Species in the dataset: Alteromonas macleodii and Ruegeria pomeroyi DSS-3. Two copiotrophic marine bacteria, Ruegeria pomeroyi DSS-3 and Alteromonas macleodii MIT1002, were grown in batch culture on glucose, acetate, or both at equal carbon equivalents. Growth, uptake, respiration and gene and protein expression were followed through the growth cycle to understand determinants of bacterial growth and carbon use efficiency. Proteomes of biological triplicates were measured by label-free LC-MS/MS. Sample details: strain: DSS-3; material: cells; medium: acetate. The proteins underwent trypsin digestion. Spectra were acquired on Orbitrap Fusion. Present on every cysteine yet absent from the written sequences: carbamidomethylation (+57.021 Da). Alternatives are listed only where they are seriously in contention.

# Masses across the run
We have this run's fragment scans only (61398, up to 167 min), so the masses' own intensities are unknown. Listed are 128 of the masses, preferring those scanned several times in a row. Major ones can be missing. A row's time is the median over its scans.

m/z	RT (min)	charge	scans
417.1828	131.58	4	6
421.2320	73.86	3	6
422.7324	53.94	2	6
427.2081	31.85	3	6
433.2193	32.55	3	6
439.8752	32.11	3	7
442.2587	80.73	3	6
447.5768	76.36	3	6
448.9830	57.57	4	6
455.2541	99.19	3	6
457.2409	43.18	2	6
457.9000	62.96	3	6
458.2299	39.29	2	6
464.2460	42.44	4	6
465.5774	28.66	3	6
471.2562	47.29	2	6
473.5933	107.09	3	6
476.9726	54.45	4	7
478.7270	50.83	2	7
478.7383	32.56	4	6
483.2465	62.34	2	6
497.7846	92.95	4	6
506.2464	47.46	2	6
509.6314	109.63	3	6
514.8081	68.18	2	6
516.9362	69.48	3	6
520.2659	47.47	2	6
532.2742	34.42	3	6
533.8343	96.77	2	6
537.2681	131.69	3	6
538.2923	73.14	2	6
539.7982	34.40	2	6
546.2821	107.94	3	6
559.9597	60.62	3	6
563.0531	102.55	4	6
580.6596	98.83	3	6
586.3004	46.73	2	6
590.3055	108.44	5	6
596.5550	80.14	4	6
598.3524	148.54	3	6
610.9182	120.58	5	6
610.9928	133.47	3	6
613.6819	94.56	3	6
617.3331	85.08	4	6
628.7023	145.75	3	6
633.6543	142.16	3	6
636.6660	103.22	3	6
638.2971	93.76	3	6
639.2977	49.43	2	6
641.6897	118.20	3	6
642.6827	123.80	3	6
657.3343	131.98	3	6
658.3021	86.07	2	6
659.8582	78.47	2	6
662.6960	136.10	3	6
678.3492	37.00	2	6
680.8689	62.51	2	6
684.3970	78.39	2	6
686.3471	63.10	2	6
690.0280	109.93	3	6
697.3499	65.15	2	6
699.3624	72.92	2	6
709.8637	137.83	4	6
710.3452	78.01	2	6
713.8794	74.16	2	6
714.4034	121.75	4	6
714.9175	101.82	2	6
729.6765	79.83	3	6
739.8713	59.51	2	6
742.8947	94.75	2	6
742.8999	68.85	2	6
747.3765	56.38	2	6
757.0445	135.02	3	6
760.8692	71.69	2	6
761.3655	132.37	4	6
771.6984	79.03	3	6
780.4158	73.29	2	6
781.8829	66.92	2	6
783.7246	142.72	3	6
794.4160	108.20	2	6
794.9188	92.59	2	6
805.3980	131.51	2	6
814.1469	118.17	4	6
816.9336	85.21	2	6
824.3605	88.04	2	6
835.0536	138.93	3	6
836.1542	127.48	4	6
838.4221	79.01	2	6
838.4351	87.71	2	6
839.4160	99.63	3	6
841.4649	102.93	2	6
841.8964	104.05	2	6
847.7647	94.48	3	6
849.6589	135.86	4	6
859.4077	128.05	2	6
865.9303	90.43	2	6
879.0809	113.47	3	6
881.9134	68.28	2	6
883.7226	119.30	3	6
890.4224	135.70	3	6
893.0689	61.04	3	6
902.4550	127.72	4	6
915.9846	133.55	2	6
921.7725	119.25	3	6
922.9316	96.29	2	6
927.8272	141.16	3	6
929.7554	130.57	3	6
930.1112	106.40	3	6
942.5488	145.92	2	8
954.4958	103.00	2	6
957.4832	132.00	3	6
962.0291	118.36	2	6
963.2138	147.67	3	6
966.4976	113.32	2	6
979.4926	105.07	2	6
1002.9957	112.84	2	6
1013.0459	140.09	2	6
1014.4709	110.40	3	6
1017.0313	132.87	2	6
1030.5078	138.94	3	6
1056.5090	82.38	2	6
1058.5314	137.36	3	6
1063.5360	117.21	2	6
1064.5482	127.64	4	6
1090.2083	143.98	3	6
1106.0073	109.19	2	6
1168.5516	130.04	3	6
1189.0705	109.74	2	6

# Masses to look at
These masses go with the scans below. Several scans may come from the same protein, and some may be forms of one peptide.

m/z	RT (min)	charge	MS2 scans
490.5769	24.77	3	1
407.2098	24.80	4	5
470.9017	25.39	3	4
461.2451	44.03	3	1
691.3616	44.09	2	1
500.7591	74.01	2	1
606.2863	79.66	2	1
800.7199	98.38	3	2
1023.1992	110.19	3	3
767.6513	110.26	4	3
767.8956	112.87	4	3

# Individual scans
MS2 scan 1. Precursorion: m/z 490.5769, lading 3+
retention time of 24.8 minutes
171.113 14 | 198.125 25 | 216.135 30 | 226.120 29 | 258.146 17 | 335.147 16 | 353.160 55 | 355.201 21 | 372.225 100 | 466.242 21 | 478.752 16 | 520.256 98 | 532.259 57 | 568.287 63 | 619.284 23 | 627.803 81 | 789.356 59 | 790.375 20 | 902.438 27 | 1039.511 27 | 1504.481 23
Fragment assignments: 372.225 [y3], 520.256 [y8++], 627.803 [y10++], 568.287 [b5], 789.356 [y6], 532.259 [y4], 353.160 [internal-SQH], 216.135 [b2], 226.120 [internal-PQ], 902.438 [y7], 1039.511 [y8], 198.125 [b2-H2O], 619.284 [y10-NH3++], 355.201 [y3-NH3], 466.242 [internal-SQHL], 258.146 [y2-NH3], 335.147 [internal-SQH-H2O]
Assignment: SKSQHLEQCPQK
Estimated confidence: 0.99
Other possibilities: none
Source protein: Small ribosomal subunit protein uS12 (rpsL, Q5LMR2)

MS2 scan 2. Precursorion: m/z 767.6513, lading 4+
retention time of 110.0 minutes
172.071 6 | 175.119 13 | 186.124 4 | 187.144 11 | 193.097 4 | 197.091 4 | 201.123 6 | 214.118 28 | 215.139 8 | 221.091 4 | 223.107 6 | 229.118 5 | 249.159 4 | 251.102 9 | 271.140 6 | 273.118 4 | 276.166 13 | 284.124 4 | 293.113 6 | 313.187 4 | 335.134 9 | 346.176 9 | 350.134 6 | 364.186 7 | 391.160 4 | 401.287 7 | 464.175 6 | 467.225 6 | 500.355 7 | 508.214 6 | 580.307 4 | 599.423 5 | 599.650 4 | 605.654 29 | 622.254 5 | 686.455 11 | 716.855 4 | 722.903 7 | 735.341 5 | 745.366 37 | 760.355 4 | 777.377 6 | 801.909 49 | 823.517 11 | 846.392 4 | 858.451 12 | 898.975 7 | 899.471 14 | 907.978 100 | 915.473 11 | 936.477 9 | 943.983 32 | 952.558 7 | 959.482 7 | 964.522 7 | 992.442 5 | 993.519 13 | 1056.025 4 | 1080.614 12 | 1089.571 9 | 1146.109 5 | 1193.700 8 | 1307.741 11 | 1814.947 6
Fragment assignments: 907.978 [y16++], 605.654 [y16+++], 899.471 [y16-NH3++], 175.119 [y1], 1080.614 [y9], 823.517 [y7], 686.455 [y6], 187.144 [a2], 1307.741 [y11], 251.102 [internal-SY], 335.134 [internal-NGY], 346.176 [internal-ISY-H2O], 1089.571 [y19++], 215.139 [b2], 1193.700 [y10], 952.558 [y8], 964.522 [y17++], 959.482 [b9-H2O], 401.287 [y3], 722.903 [y12++], 898.975 [y16-H2O++], 500.355 [y4], 364.186 [internal-ISY], 223.107 [internal-SY-CO], 508.214 [internal-PGESH], 293.113 [internal-YE], 201.123 [internal-IS], 1814.947 [y16], 777.377 [b7], 464.175 [internal-NGYE], 350.134 [internal-GYE], 172.071 [internal-NG], 622.254 [internal-PGESHN], 599.423 [y5], 229.118 [internal-EV], 1146.109 [y20++], 221.091 [internal-GY], 760.355 [b7-NH3], 193.097 [internal-GY-CO], 273.118 [internal-TNG], 284.124 [internal-PGE]
Assignment: LTNGYEVISYIPGESHNLQEHSVVLIR
Estimated confidence: 0.99
Other possibilities: none
Source protein: Small ribosomal subunit protein uS12 (rpsL, Q5LMR2)

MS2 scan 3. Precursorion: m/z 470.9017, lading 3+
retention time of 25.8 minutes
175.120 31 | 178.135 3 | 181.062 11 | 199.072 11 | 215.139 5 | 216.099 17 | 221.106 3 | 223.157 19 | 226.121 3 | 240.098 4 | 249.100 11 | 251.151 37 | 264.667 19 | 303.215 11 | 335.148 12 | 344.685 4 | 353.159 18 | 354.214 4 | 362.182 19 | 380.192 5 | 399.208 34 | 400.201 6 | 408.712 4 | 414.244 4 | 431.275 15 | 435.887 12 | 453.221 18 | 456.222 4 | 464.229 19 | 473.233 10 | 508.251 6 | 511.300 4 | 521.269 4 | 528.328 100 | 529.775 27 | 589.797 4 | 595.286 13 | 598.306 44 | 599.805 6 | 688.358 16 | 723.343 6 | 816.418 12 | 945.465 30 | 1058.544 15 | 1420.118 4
Fragment assignments: 528.328 [y4], 598.306 [y9++], 251.151 [internal-HL], 399.208 [y9+++], 175.120 [y1], 945.465 [y7], 529.775 [y8++], 464.229 [y7-H2O++], 223.157 [internal-HL-CO], 264.667 [y4++], 362.182 [internal-HLE-H2O], 353.159 [b3], 216.099 [b2], 688.358 [y5], 431.275 [y3], 1058.544 [y8], 595.286 [b5], 816.418 [y6], 335.148 [b3-H2O], 303.215 [y2], 199.072 [b2-NH3], 473.233 [y7++], 508.251 [internal-QHLE], 400.201 [y6-NH3++], 723.343 [b6], 380.192 [internal-HLE], 414.244 [y3-NH3], 589.797 [y9-NH3++], 354.214 [internal-PQK], 344.685 [y5++], 511.300 [y4-NH3], 408.712 [y6++], 226.121 [internal-PQ]
Assignment: SQHLEQCPQKR
Estimated confidence: 0.99
Other possibilities: none
Source protein: Small ribosomal subunit protein uS12 (rpsL, Q5LMR2)

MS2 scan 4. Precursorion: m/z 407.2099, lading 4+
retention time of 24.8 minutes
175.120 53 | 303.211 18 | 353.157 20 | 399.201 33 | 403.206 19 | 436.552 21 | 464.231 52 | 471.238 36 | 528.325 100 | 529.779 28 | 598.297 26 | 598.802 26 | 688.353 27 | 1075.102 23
Relative to scan 1, this peptide measures about 156.10 Da heavier. Moved by the same mass, divided by the ion's charge: scan 1's y3 to 528.325 (y4 here), y4 to 688.353 (y5 here), y8++ to 598.297 (y9++ here).
Fragment assignments: 528.325 [y4], 175.120 [y1], 464.231 [y7-H2O++], 399.201 [y9+++], 529.779 [y8++], 688.353 [y5], 598.802 [y9++ M+1], 598.297 [y9++], 353.157 [internal-SQH], 303.211 [y2]
Assignment: SKSQHLEQCPQKR
Estimated confidence: 0.99
Other possibilities: none
Source protein: Small ribosomal subunit protein uS12 (rpsL, Q5LMR2)

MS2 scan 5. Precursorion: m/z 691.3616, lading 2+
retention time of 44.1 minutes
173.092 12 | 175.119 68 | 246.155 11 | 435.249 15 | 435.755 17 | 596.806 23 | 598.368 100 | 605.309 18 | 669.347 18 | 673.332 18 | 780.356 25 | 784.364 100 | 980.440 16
Fragment assignments: 784.364 [b7], 598.368 [y6], 175.119 [y1], 596.806 [y11-NH3++], 605.309 [y11++], 435.249 [y8++], 173.092 [b2], 246.155 [y2]
Assignment: TAPQDRDPAAIAR
Estimated confidence: 0.90
Other possibilities: none
Source protein: Glutathione S-transferase family protein (SPO1343, Q5LTS0)

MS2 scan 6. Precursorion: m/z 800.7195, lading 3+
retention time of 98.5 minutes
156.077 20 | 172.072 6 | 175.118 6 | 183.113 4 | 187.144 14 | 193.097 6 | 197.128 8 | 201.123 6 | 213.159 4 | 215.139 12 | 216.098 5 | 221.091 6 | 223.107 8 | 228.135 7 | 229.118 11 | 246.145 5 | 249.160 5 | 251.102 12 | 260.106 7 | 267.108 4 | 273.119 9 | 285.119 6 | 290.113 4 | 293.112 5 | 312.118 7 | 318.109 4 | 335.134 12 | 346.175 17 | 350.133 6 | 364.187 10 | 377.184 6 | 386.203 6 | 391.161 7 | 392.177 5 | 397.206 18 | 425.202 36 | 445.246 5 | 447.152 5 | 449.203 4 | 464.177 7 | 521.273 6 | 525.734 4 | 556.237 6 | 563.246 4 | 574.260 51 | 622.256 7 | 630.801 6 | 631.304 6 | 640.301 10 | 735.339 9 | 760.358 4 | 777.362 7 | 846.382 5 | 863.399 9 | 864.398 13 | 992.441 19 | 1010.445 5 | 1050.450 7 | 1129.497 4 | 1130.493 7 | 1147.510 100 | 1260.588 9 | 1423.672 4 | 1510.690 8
Relative to scan 2, this peptide measures about 667.44 Da lighter. Recurring here: that scan's b2. Shifted by that mass, divided by the ion's charge: scan 2's y7 to 156.077 (y1 here), y8 to 285.119 (y2 here), y11 to 640.301 (y5 here), y16 to 1147.510 (y10 here), y16++ to 574.260 (y10++ here).
Fragment assignments: 1147.510 [y10], 574.260 [y10++], 156.077 [y1], 397.206 [internal-IPGE], 346.175 [internal-ISY-H2O], 187.144 [a2], 864.398 [y7], 335.134 [internal-NGY], 251.102 [internal-SY], 215.139 [b2], 229.118 [internal-EV], 364.187 [internal-ISY], 640.301 [y5], 1260.588 [y11], 273.119 [internal-TNG], 197.128 [b2-H2O], 1510.690 [y13], 223.107 [internal-SY-CO], 1130.493 [y10-NH3], 1050.450 [y9], 228.135 [internal-NL], 777.362 [y6], 464.177 [internal-NGYE], 622.256 [internal-PGESHN], 631.304 [y11++ M+1], 630.801 [y11++], 386.203 [b4], 285.119 [y2], 193.097 [internal-GY-CO], 172.072 [internal-NG], 221.091 [internal-GY], 201.123 [internal-IS], 350.133 [internal-GYE], 846.382 [y7-H2O], 293.112 [internal-YE], 216.098 [internal-TN], 183.113 [internal-IS-H2O], 1129.497 [y10-H2O], 213.159 [internal-VI], 760.358 [b7-NH3], 267.108 [y2-H2O], 449.203 [internal-GYEV], 525.734 [y9++]
Assignment: LTNGYEVISYIPGESHNLQEH
Estimated confidence: 0.99
Other possibilities: none
Source protein: Small ribosomal subunit protein uS12 (rpsL, Q5LMR2)

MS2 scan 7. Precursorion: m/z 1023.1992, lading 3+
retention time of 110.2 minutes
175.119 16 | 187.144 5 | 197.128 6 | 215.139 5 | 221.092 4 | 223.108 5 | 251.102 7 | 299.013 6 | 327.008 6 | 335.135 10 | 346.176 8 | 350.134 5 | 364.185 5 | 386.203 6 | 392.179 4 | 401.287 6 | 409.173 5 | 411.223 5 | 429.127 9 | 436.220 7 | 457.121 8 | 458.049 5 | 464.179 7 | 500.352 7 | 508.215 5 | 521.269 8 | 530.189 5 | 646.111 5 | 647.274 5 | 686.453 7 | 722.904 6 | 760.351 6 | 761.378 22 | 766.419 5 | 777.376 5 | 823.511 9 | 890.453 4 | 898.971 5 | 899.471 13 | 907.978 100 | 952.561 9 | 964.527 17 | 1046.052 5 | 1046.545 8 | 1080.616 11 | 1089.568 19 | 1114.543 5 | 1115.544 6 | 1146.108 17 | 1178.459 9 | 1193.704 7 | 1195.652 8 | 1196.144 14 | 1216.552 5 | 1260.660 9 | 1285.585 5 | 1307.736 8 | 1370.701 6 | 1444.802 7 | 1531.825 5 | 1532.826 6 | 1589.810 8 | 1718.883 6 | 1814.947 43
The same neutral mass as scan 2, at another charge and at about the same time. Recurring here: that scan's y10, y11, y12++, y16, y16++, y17++, y19++ and y20++.
Fragment assignments: 907.978 [y16++], 1814.947 [y16], 1089.568 [y19++], 964.527 [y17++], 1146.108 [y20++], 175.119 [y1], 1196.144 [y21++ M+1], 899.471 [y16-NH3++], 1080.616 [y9], 335.135 [internal-NGY], 823.511 [y7], 952.561 [y8], 1307.736 [y11], 1046.545 [y18++ M+1], 1195.652 [y21++], 346.176 [internal-ISY-H2O], 686.453 [y6], 1193.704 [y10], 500.352 [y4], 1444.802 [y12], 251.102 [internal-SY], 464.179 [internal-NGYE], 386.203 [b4], 401.287 [y3], 760.351 [b7-NH3], 722.904 [y12++], 1532.826 [y13 M+1], 197.128 [b2-H2O], 777.376 [b7], 1046.052 [y18++], 364.185 [internal-ISY], 215.139 [b2], 223.108 [internal-SY-CO], 350.134 [internal-GYE], 766.419 [y13++], 508.215 [internal-PGESH], 898.971 [y16-H2O++], 187.144 [a2], 1531.825 [y13], 890.453 [b8], 221.092 [internal-GY], 392.179 [internal-YEV]
Assignment: LTNGYEVISYIPGESHNLQEHSVVLIR
Estimated confidence: 0.99
Other possibilities: none
Source protein: Small ribosomal subunit protein uS12 (rpsL, Q5LMR2)

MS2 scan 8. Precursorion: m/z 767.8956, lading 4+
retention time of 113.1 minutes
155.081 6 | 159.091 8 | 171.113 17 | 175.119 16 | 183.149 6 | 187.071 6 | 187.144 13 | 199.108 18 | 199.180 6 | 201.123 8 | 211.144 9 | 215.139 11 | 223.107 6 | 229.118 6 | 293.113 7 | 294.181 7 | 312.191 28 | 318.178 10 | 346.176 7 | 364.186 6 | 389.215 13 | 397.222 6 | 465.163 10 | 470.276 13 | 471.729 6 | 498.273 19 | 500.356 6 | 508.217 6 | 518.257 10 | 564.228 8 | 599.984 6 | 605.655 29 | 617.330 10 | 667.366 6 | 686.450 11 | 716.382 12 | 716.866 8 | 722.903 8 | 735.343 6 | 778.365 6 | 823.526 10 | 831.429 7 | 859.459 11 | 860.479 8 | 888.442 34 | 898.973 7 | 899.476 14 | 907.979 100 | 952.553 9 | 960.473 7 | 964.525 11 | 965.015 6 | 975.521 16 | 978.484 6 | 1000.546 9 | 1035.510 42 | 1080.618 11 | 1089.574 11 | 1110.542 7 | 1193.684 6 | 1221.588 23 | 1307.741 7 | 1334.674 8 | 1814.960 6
Compared with scan 2, this peptide measures about 0.98 Da heavier. Shared peaks include scan 2's y10, y11, y12++, y16, y16++, y16+++, y17++ and y19++. Shifted by that mass: scan 2's b7 to 778.365.
Fragment assignments: 907.979 [y16++], 605.655 [y16+++], 175.119 [y1], 899.476 [y16-NH3++], 187.144 [a2], 686.450 [y6], 1089.574 [y19++], 964.525 [y17++], 859.459 [y15++], 215.139 [b2], 1080.618 [y9], 465.163 [internal-N[+0.9840]GYE], 823.526 [y7], 211.144 [internal-IP], 952.553 [y8], 1334.674 [b24++], 201.123 [internal-IS], 722.903 [y12++], 960.473 [b9-H2O], 1307.741 [y11], 346.176 [internal-ISY-H2O], 293.113 [internal-YE], 898.973 [y16-H2O++], 364.186 [internal-ISY], 1193.684 [y10], 500.356 [y4], 229.118 [internal-EV], 778.365 [b7], 183.149 [internal-IP-CO], 187.071 [internal-GE], 1814.960 [y16], 508.217 [internal-PGESH], 978.484 [b9], 155.081 [internal-PG]
Assignment: LTN[+0.9840]GYEVISYIPGESHNLQEHSVVLIR
Estimated confidence: 0.90
Other possibilities: none
Source protein: Small ribosomal subunit protein uS12 (rpsL, Q5LMR2)

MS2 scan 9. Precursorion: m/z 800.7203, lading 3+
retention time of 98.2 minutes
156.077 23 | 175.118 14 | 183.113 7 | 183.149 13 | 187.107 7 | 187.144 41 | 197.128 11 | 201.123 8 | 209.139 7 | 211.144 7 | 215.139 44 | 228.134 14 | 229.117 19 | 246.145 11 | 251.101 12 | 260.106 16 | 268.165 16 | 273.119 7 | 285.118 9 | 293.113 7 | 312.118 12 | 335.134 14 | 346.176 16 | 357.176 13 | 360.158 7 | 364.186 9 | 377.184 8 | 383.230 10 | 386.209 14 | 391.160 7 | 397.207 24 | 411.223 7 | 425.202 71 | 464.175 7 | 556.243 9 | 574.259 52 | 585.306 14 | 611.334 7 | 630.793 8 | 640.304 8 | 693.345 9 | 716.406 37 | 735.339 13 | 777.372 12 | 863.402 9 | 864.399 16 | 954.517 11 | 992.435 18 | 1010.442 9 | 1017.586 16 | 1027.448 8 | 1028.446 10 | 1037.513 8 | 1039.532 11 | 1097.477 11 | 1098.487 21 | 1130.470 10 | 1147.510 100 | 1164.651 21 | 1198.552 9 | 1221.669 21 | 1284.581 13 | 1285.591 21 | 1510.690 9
The same precursor as scan 6 and at about the same time. The peaks in common include scan 6's b2, y1, y2, y5, y7, y10, y10++ and y13.
Fragment assignments: 1147.510 [y10], 574.259 [y10++], 215.139 [b2], 187.144 [a2], 397.207 [internal-IPGE], 156.077 [y1], 864.399 [y7], 268.165 [internal-IPG], 346.176 [internal-ISY-H2O], 335.134 [internal-NGY], 777.372 [b7], 197.128 [b2-H2O], 364.186 [internal-ISY], 1510.690 [y13], 285.118 [y2], 640.304 [y5], 464.175 [internal-NGYE], 273.119 [internal-TNG]
Assignment: LTNGYEVISYIPGESHNLQEH
Estimated confidence: 0.99
Other possibilities: none
Source protein: Small ribosomal subunit protein uS12 (rpsL, Q5LMR2)

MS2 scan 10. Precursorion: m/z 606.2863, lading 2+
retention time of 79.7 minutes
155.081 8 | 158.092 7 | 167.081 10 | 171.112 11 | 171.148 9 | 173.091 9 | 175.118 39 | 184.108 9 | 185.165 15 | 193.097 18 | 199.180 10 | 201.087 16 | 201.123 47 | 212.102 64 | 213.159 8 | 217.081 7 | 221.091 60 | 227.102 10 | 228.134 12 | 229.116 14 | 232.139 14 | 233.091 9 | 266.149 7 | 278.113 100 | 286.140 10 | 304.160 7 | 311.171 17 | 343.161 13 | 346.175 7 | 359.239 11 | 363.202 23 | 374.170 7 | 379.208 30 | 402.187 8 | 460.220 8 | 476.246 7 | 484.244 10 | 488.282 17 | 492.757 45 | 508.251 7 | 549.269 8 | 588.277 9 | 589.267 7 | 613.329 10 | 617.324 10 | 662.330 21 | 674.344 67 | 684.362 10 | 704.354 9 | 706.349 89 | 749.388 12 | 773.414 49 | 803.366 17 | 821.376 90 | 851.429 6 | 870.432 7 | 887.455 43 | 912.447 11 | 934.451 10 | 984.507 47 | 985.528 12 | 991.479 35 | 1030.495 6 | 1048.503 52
Fragment assignments: 278.113 [b3], 821.376 [y7], 706.349 [y6], 221.091 [b2], 1048.503 [y10], 175.118 [y1], 991.479 [y9], 379.208 [y3], 193.097 [a2], 803.366 [y7-H2O], 232.139 [y2], 343.161 [internal-GGLD], 228.134 [internal-GGL], 171.112 [internal-GL], 934.451 [y8], 286.140 [internal-GLD], 227.102 [internal-PE], 588.277 [y5-NH3], 402.187 [y7-H2O++], 217.081 [internal-DT], 158.092 [y1-NH3], 374.170 [internal-PEF], 508.251 [y4], 1030.495 [y10-H2O]
Assignment: YGGLDTPEFGR
Estimated confidence: 0.99
Other possibilities: none
Source protein: Glutathione S-transferase family protein (SPO1343, Q5LTS0)
Likely interfering peptide: DIPNVGEEALR (2+, m/z 606.81): 229.116 [b2], 359.239 [y3], 488.282 [y4], 617.324 [y5], 674.344 [y6], 773.414 [y7], 887.455 [y8], 984.507 [y9]

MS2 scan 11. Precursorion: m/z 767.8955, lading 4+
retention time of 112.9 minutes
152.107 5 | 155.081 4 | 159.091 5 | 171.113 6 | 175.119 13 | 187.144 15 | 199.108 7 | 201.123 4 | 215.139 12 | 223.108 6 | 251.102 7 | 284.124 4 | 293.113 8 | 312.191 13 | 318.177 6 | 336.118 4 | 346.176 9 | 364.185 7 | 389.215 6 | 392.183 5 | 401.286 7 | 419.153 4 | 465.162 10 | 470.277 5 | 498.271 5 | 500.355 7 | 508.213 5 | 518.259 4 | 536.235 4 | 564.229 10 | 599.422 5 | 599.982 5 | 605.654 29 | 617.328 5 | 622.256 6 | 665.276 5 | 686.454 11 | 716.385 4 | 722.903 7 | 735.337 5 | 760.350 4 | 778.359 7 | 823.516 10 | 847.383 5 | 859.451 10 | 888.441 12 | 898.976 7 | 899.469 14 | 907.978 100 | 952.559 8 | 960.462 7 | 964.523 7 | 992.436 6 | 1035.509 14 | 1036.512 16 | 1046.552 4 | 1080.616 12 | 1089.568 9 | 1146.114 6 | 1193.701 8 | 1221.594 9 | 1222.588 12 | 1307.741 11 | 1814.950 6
Same precursor as scan 8 and at about the same time. Recurring here: scan 8's y11, y12++, y15++, y16, y16++, y16+++, y17++ and y19++.
Fragment assignments: 907.978 [y16++], 605.654 [y16+++], 187.144 [a2], 899.469 [y16-NH3++], 175.119 [y1], 215.139 [b2], 1080.616 [y9], 1307.741 [y11], 686.454 [y6], 465.162 [internal-N[+0.9840]GYE], 859.451 [y15++], 823.516 [y7], 346.176 [internal-ISY-H2O], 1089.568 [y19++], 293.113 [internal-YE], 1193.701 [y10], 952.559 [y8], 364.185 [internal-ISY], 898.976 [y16-H2O++], 500.355 [y4], 964.523 [y17++], 960.462 [b9-H2O], 251.102 [internal-SY], 778.359 [b7], 722.903 [y12++], 401.286 [y3], 223.108 [internal-SY-CO], 622.256 [internal-PGESHN], 1814.950 [y16], 1146.114 [y20++], 508.213 [internal-PGESH], 599.422 [y5], 392.183 [internal-YEV], 284.124 [internal-PGE], 336.118 [internal-N[+0.9840]GY], 760.350 [b7-H2O], 201.123 [internal-IS], 155.081 [internal-PG]
Assignment: LTN[+0.9840]GYEVISYIPGESHNLQEHSVVLIR
Estimated confidence: 0.90
Other possibilities: none
Source protein: Small ribosomal subunit protein uS12 (rpsL, Q5LMR2)

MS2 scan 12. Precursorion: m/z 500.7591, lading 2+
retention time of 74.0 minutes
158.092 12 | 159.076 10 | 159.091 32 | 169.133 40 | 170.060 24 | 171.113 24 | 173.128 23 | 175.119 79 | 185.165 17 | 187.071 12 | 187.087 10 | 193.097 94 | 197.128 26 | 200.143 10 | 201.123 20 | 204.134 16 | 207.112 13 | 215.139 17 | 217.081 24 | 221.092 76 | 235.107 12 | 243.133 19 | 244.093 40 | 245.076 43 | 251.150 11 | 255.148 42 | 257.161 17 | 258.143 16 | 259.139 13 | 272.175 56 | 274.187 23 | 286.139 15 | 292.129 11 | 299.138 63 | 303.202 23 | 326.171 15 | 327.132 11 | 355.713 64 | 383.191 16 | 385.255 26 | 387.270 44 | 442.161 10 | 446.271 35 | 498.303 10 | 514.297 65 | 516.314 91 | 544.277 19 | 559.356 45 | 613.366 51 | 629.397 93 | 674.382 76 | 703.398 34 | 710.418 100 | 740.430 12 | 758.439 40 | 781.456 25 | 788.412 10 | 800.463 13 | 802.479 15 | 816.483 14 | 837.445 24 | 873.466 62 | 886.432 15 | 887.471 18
Fragment assignments: 175.119 [y1], 674.382 [y6], 299.138 [a2], 559.356 [y5], 446.271 [y4], 837.445 [y7], 259.139 [y2-NH3], 158.092 [y1-NH3], 327.132 [b2], 442.161 [b3]
Assignment: YYDIGITR
Estimated confidence: 0.99
Other possibilities: none
Source protein: Glutathione S-transferase family protein (SPO1343, Q5LTS0)
Likely interfering peptide: GADELELVR (2+, m/z 501.27): 244.093 [b3], 274.187 [y2], 387.270 [y3], 516.314 [y4], 629.397 [y5], 758.439 [y6], 873.466 [y7]

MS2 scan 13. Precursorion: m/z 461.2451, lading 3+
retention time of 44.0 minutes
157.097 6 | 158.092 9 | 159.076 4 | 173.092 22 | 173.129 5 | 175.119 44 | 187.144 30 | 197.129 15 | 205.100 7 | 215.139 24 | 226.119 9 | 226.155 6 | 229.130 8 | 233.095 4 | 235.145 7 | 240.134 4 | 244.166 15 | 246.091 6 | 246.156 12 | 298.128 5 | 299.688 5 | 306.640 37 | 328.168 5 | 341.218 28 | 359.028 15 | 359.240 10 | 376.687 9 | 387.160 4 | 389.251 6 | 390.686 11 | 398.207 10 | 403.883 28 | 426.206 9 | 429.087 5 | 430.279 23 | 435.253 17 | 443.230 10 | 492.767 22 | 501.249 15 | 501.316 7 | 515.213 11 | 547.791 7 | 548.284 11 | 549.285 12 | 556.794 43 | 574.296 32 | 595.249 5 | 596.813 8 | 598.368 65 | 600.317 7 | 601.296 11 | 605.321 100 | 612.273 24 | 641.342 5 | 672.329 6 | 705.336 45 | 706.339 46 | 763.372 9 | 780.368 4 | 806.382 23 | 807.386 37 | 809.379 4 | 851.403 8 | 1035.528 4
Same neutral mass as scan 5, in a different charge state and at about the same time. Shared peaks include that scan's b2, y1, y2, y6, y8++ and y11++.
Fragment assignments: 605.321 [y11++], 598.368 [y6], 175.119 [y1], 556.794 [y10++], 403.883 [y11+++], 612.273 [internal-PQDRD], 430.279 [y4], 173.092 [b2], 492.767 [y9++], 435.253 [y8++], 246.156 [y2], 548.284 [y10-NH3++], 398.207 [b4], 359.240 [y3], 158.092 [y1-NH3], 226.119 [internal-PQ], 229.130 [y2-NH3], 596.813 [y11-NH3++], 501.316 [y5], 547.791 [y10-H2O++], 299.688 [y6++], 240.134 [internal-PAA], 387.160 [internal-DRD]
Assignment: TAPQDRDPAAIAR
Estimated confidence: 0.99
Other possibilities: none
Source protein: Glutathione S-transferase family protein (SPO1343, Q5LTS0)

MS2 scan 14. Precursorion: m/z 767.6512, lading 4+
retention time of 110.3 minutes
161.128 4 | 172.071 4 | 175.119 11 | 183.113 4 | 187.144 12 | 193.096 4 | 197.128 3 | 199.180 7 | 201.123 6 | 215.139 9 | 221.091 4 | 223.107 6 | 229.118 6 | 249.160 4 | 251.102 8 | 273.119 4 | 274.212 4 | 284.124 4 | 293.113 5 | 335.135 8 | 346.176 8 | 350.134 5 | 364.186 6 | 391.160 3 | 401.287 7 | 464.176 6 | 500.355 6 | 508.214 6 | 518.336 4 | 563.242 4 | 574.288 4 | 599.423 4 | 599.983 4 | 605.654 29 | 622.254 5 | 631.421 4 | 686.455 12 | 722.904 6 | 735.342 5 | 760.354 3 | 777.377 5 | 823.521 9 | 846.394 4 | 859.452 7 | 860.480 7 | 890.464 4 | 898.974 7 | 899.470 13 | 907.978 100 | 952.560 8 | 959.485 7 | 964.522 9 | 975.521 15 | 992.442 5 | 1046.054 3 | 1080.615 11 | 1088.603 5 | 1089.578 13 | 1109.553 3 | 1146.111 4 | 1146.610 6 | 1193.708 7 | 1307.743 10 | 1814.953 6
The same neutral mass as scan 7, in a different charge state and at about the same time. Recurring here: that scan's y11, y12++, y16, y16++, y17++, y18++, y19++ and y20++.
Fragment assignments: 907.978 [y16++], 605.654 [y16+++], 899.470 [y16-NH3++], 1089.578 [y19++], 187.144 [a2], 686.455 [y6], 175.119 [y1], 1080.615 [y9], 1307.743 [y11], 823.521 [y7], 215.139 [b2], 964.522 [y17++], 335.135 [internal-NGY], 346.176 [internal-ISY-H2O], 251.102 [internal-SY], 952.560 [y8], 859.452 [y15++], 959.485 [b9-H2O], 401.287 [y3], 1193.708 [y10], 898.974 [y16-H2O++], 500.355 [y4], 508.214 [internal-PGESH], 364.186 [internal-ISY], 1814.953 [y16], 223.107 [internal-SY-CO], 201.123 [internal-IS], 722.904 [y12++], 1146.610 [y20++ M+1], 464.176 [internal-NGYE], 229.118 [internal-EV], 293.113 [internal-YE], 777.377 [b7], 350.134 [internal-GYE], 622.254 [internal-PGESHN], 599.423 [y5], 172.071 [internal-NG], 221.091 [internal-GY], 273.119 [internal-TNG], 890.464 [b8], 1146.111 [y20++], 284.124 [internal-PGE], 183.113 [internal-IS-H2O], 193.096 [internal-GY-CO], 1046.054 [y18++], 760.354 [b7-NH3], 197.128 [b2-H2O]
Assignment: LTNGYEVISYIPGESHNLQEHSVVLIR
Estimated confidence: 0.99
Other possibilities: none
Source protein: Small ribosomal subunit protein uS12 (rpsL, Q5LMR2)

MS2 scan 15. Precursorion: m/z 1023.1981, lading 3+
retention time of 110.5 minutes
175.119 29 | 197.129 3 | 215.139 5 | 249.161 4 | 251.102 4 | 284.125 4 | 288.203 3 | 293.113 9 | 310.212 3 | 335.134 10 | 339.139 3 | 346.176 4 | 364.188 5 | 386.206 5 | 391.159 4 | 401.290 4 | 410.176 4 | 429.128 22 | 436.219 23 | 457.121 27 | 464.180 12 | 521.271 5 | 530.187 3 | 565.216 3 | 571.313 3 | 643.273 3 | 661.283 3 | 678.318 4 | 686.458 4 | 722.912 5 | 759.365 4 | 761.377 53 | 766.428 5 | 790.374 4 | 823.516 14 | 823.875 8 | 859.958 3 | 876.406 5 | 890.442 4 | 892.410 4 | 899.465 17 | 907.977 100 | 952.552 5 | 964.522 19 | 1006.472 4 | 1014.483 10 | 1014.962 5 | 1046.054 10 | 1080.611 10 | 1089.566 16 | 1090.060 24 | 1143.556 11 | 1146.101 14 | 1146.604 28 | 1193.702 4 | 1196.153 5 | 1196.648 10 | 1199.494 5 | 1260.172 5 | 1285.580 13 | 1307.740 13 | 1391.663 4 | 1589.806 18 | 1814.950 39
The same neutral mass as scan 14, in a different charge state and at about the same time. The peaks in common include scan 14's y11, y12++, y16, y16++, y17++, y18++, y19++ and y20++.
Fragment assignments: 907.977 [y16++], 1814.950 [y16], 175.119 [y1], 1146.604 [y20++ M+1], 1090.060 [y19++ M+1], 964.522 [y17++], 899.465 [y16-NH3++], 1089.566 [y19++], 1146.101 [y20++], 823.516 [y7], 1307.740 [y11], 464.180 [internal-NGYE], 1080.611 [y9], 335.134 [internal-NGY], 1046.054 [y18++], 293.113 [internal-YE], 1260.172 [y22++], 766.428 [y13++], 364.188 [internal-ISY], 722.912 [y12++], 386.206 [b4], 215.139 [b2], 952.552 [y8], 1193.702 [y10], 759.365 [b7-H2O], 401.290 [y3], 346.176 [internal-ISY-H2O], 284.125 [internal-PGE], 251.102 [internal-SY], 678.318 [b6], 686.458 [y6], 288.203 [y2], 339.139 [internal-SHN], 197.129 [b2-H2O], 661.283 [b6-NH3]
Assignment: LTNGYEVISYIPGESHNLQEHSVVLIR
Estimated confidence: 0.99
Other possibilities: none
Source protein: Small ribosomal subunit protein uS12 (rpsL, Q5LMR2)

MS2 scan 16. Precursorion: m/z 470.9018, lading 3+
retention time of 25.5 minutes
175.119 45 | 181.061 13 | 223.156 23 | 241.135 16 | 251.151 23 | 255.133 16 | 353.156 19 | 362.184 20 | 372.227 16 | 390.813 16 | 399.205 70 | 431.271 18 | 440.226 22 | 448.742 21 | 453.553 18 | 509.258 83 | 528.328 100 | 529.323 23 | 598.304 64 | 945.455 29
Same precursor as scan 3 and at about the same time. Shared peaks include scan 3's b3, y1, y3, y4, y7, y9++ and y9+++.
Fragment assignments: 528.328 [y4], 399.205 [y9+++], 598.304 [y9++], 175.119 [y1], 945.455 [y7], 251.151 [internal-HL], 223.156 [internal-HL-CO], 353.156 [b3], 431.271 [y3]
Assignment: SQHLEQCPQKR
Estimated confidence: 0.99
Other possibilities: none
Source protein: Small ribosomal subunit protein uS12 (rpsL, Q5LMR2)

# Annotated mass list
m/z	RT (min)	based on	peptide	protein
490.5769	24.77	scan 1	SKSQHLEQCPQK	rpsL
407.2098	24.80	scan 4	SKSQHLEQCPQKR	rpsL
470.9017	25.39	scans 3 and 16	SQHLEQCPQKR	rpsL
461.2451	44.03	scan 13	TAPQDRDPAAIAR	Glutathione S-transferase family protein (Q5LTS0)
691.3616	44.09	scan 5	TAPQDRDPAAIAR	Glutathione S-transferase family protein (Q5LTS0)
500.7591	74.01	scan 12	YYDIGITR	Glutathione S-transferase family protein (Q5LTS0)
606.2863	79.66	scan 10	YGGLDTPEFGR	Glutathione S-transferase family protein (Q5LTS0)
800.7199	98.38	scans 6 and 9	LTNGYEVISYIPGESHNLQEH	rpsL
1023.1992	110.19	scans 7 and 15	LTNGYEVISYIPGESHNLQEHSVVLIR	rpsL
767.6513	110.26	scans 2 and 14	LTNGYEVISYIPGESHNLQEHSVVLIR	rpsL
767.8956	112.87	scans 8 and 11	LTN[+0.9840]GYEVISYIPGESHNLQEHSVVLIR	rpsL

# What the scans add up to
- Scans 1, 2, 3, 4, 6, 7, 8, 9, 11, 14, 15 and 16: 5 peptides of Small ribosomal subunit protein uS12 (rpsL, Q5LMR2). These scans cover residues 19-31 and 57-83 of its 123 residues.
- Scans 5, 10, 12 and 13: 3 peptides of Glutathione S-transferase family protein (SPO1343, Q5LTS0). These scans cover residues 36-46, 120-132 and 173-180 of its 213 residues.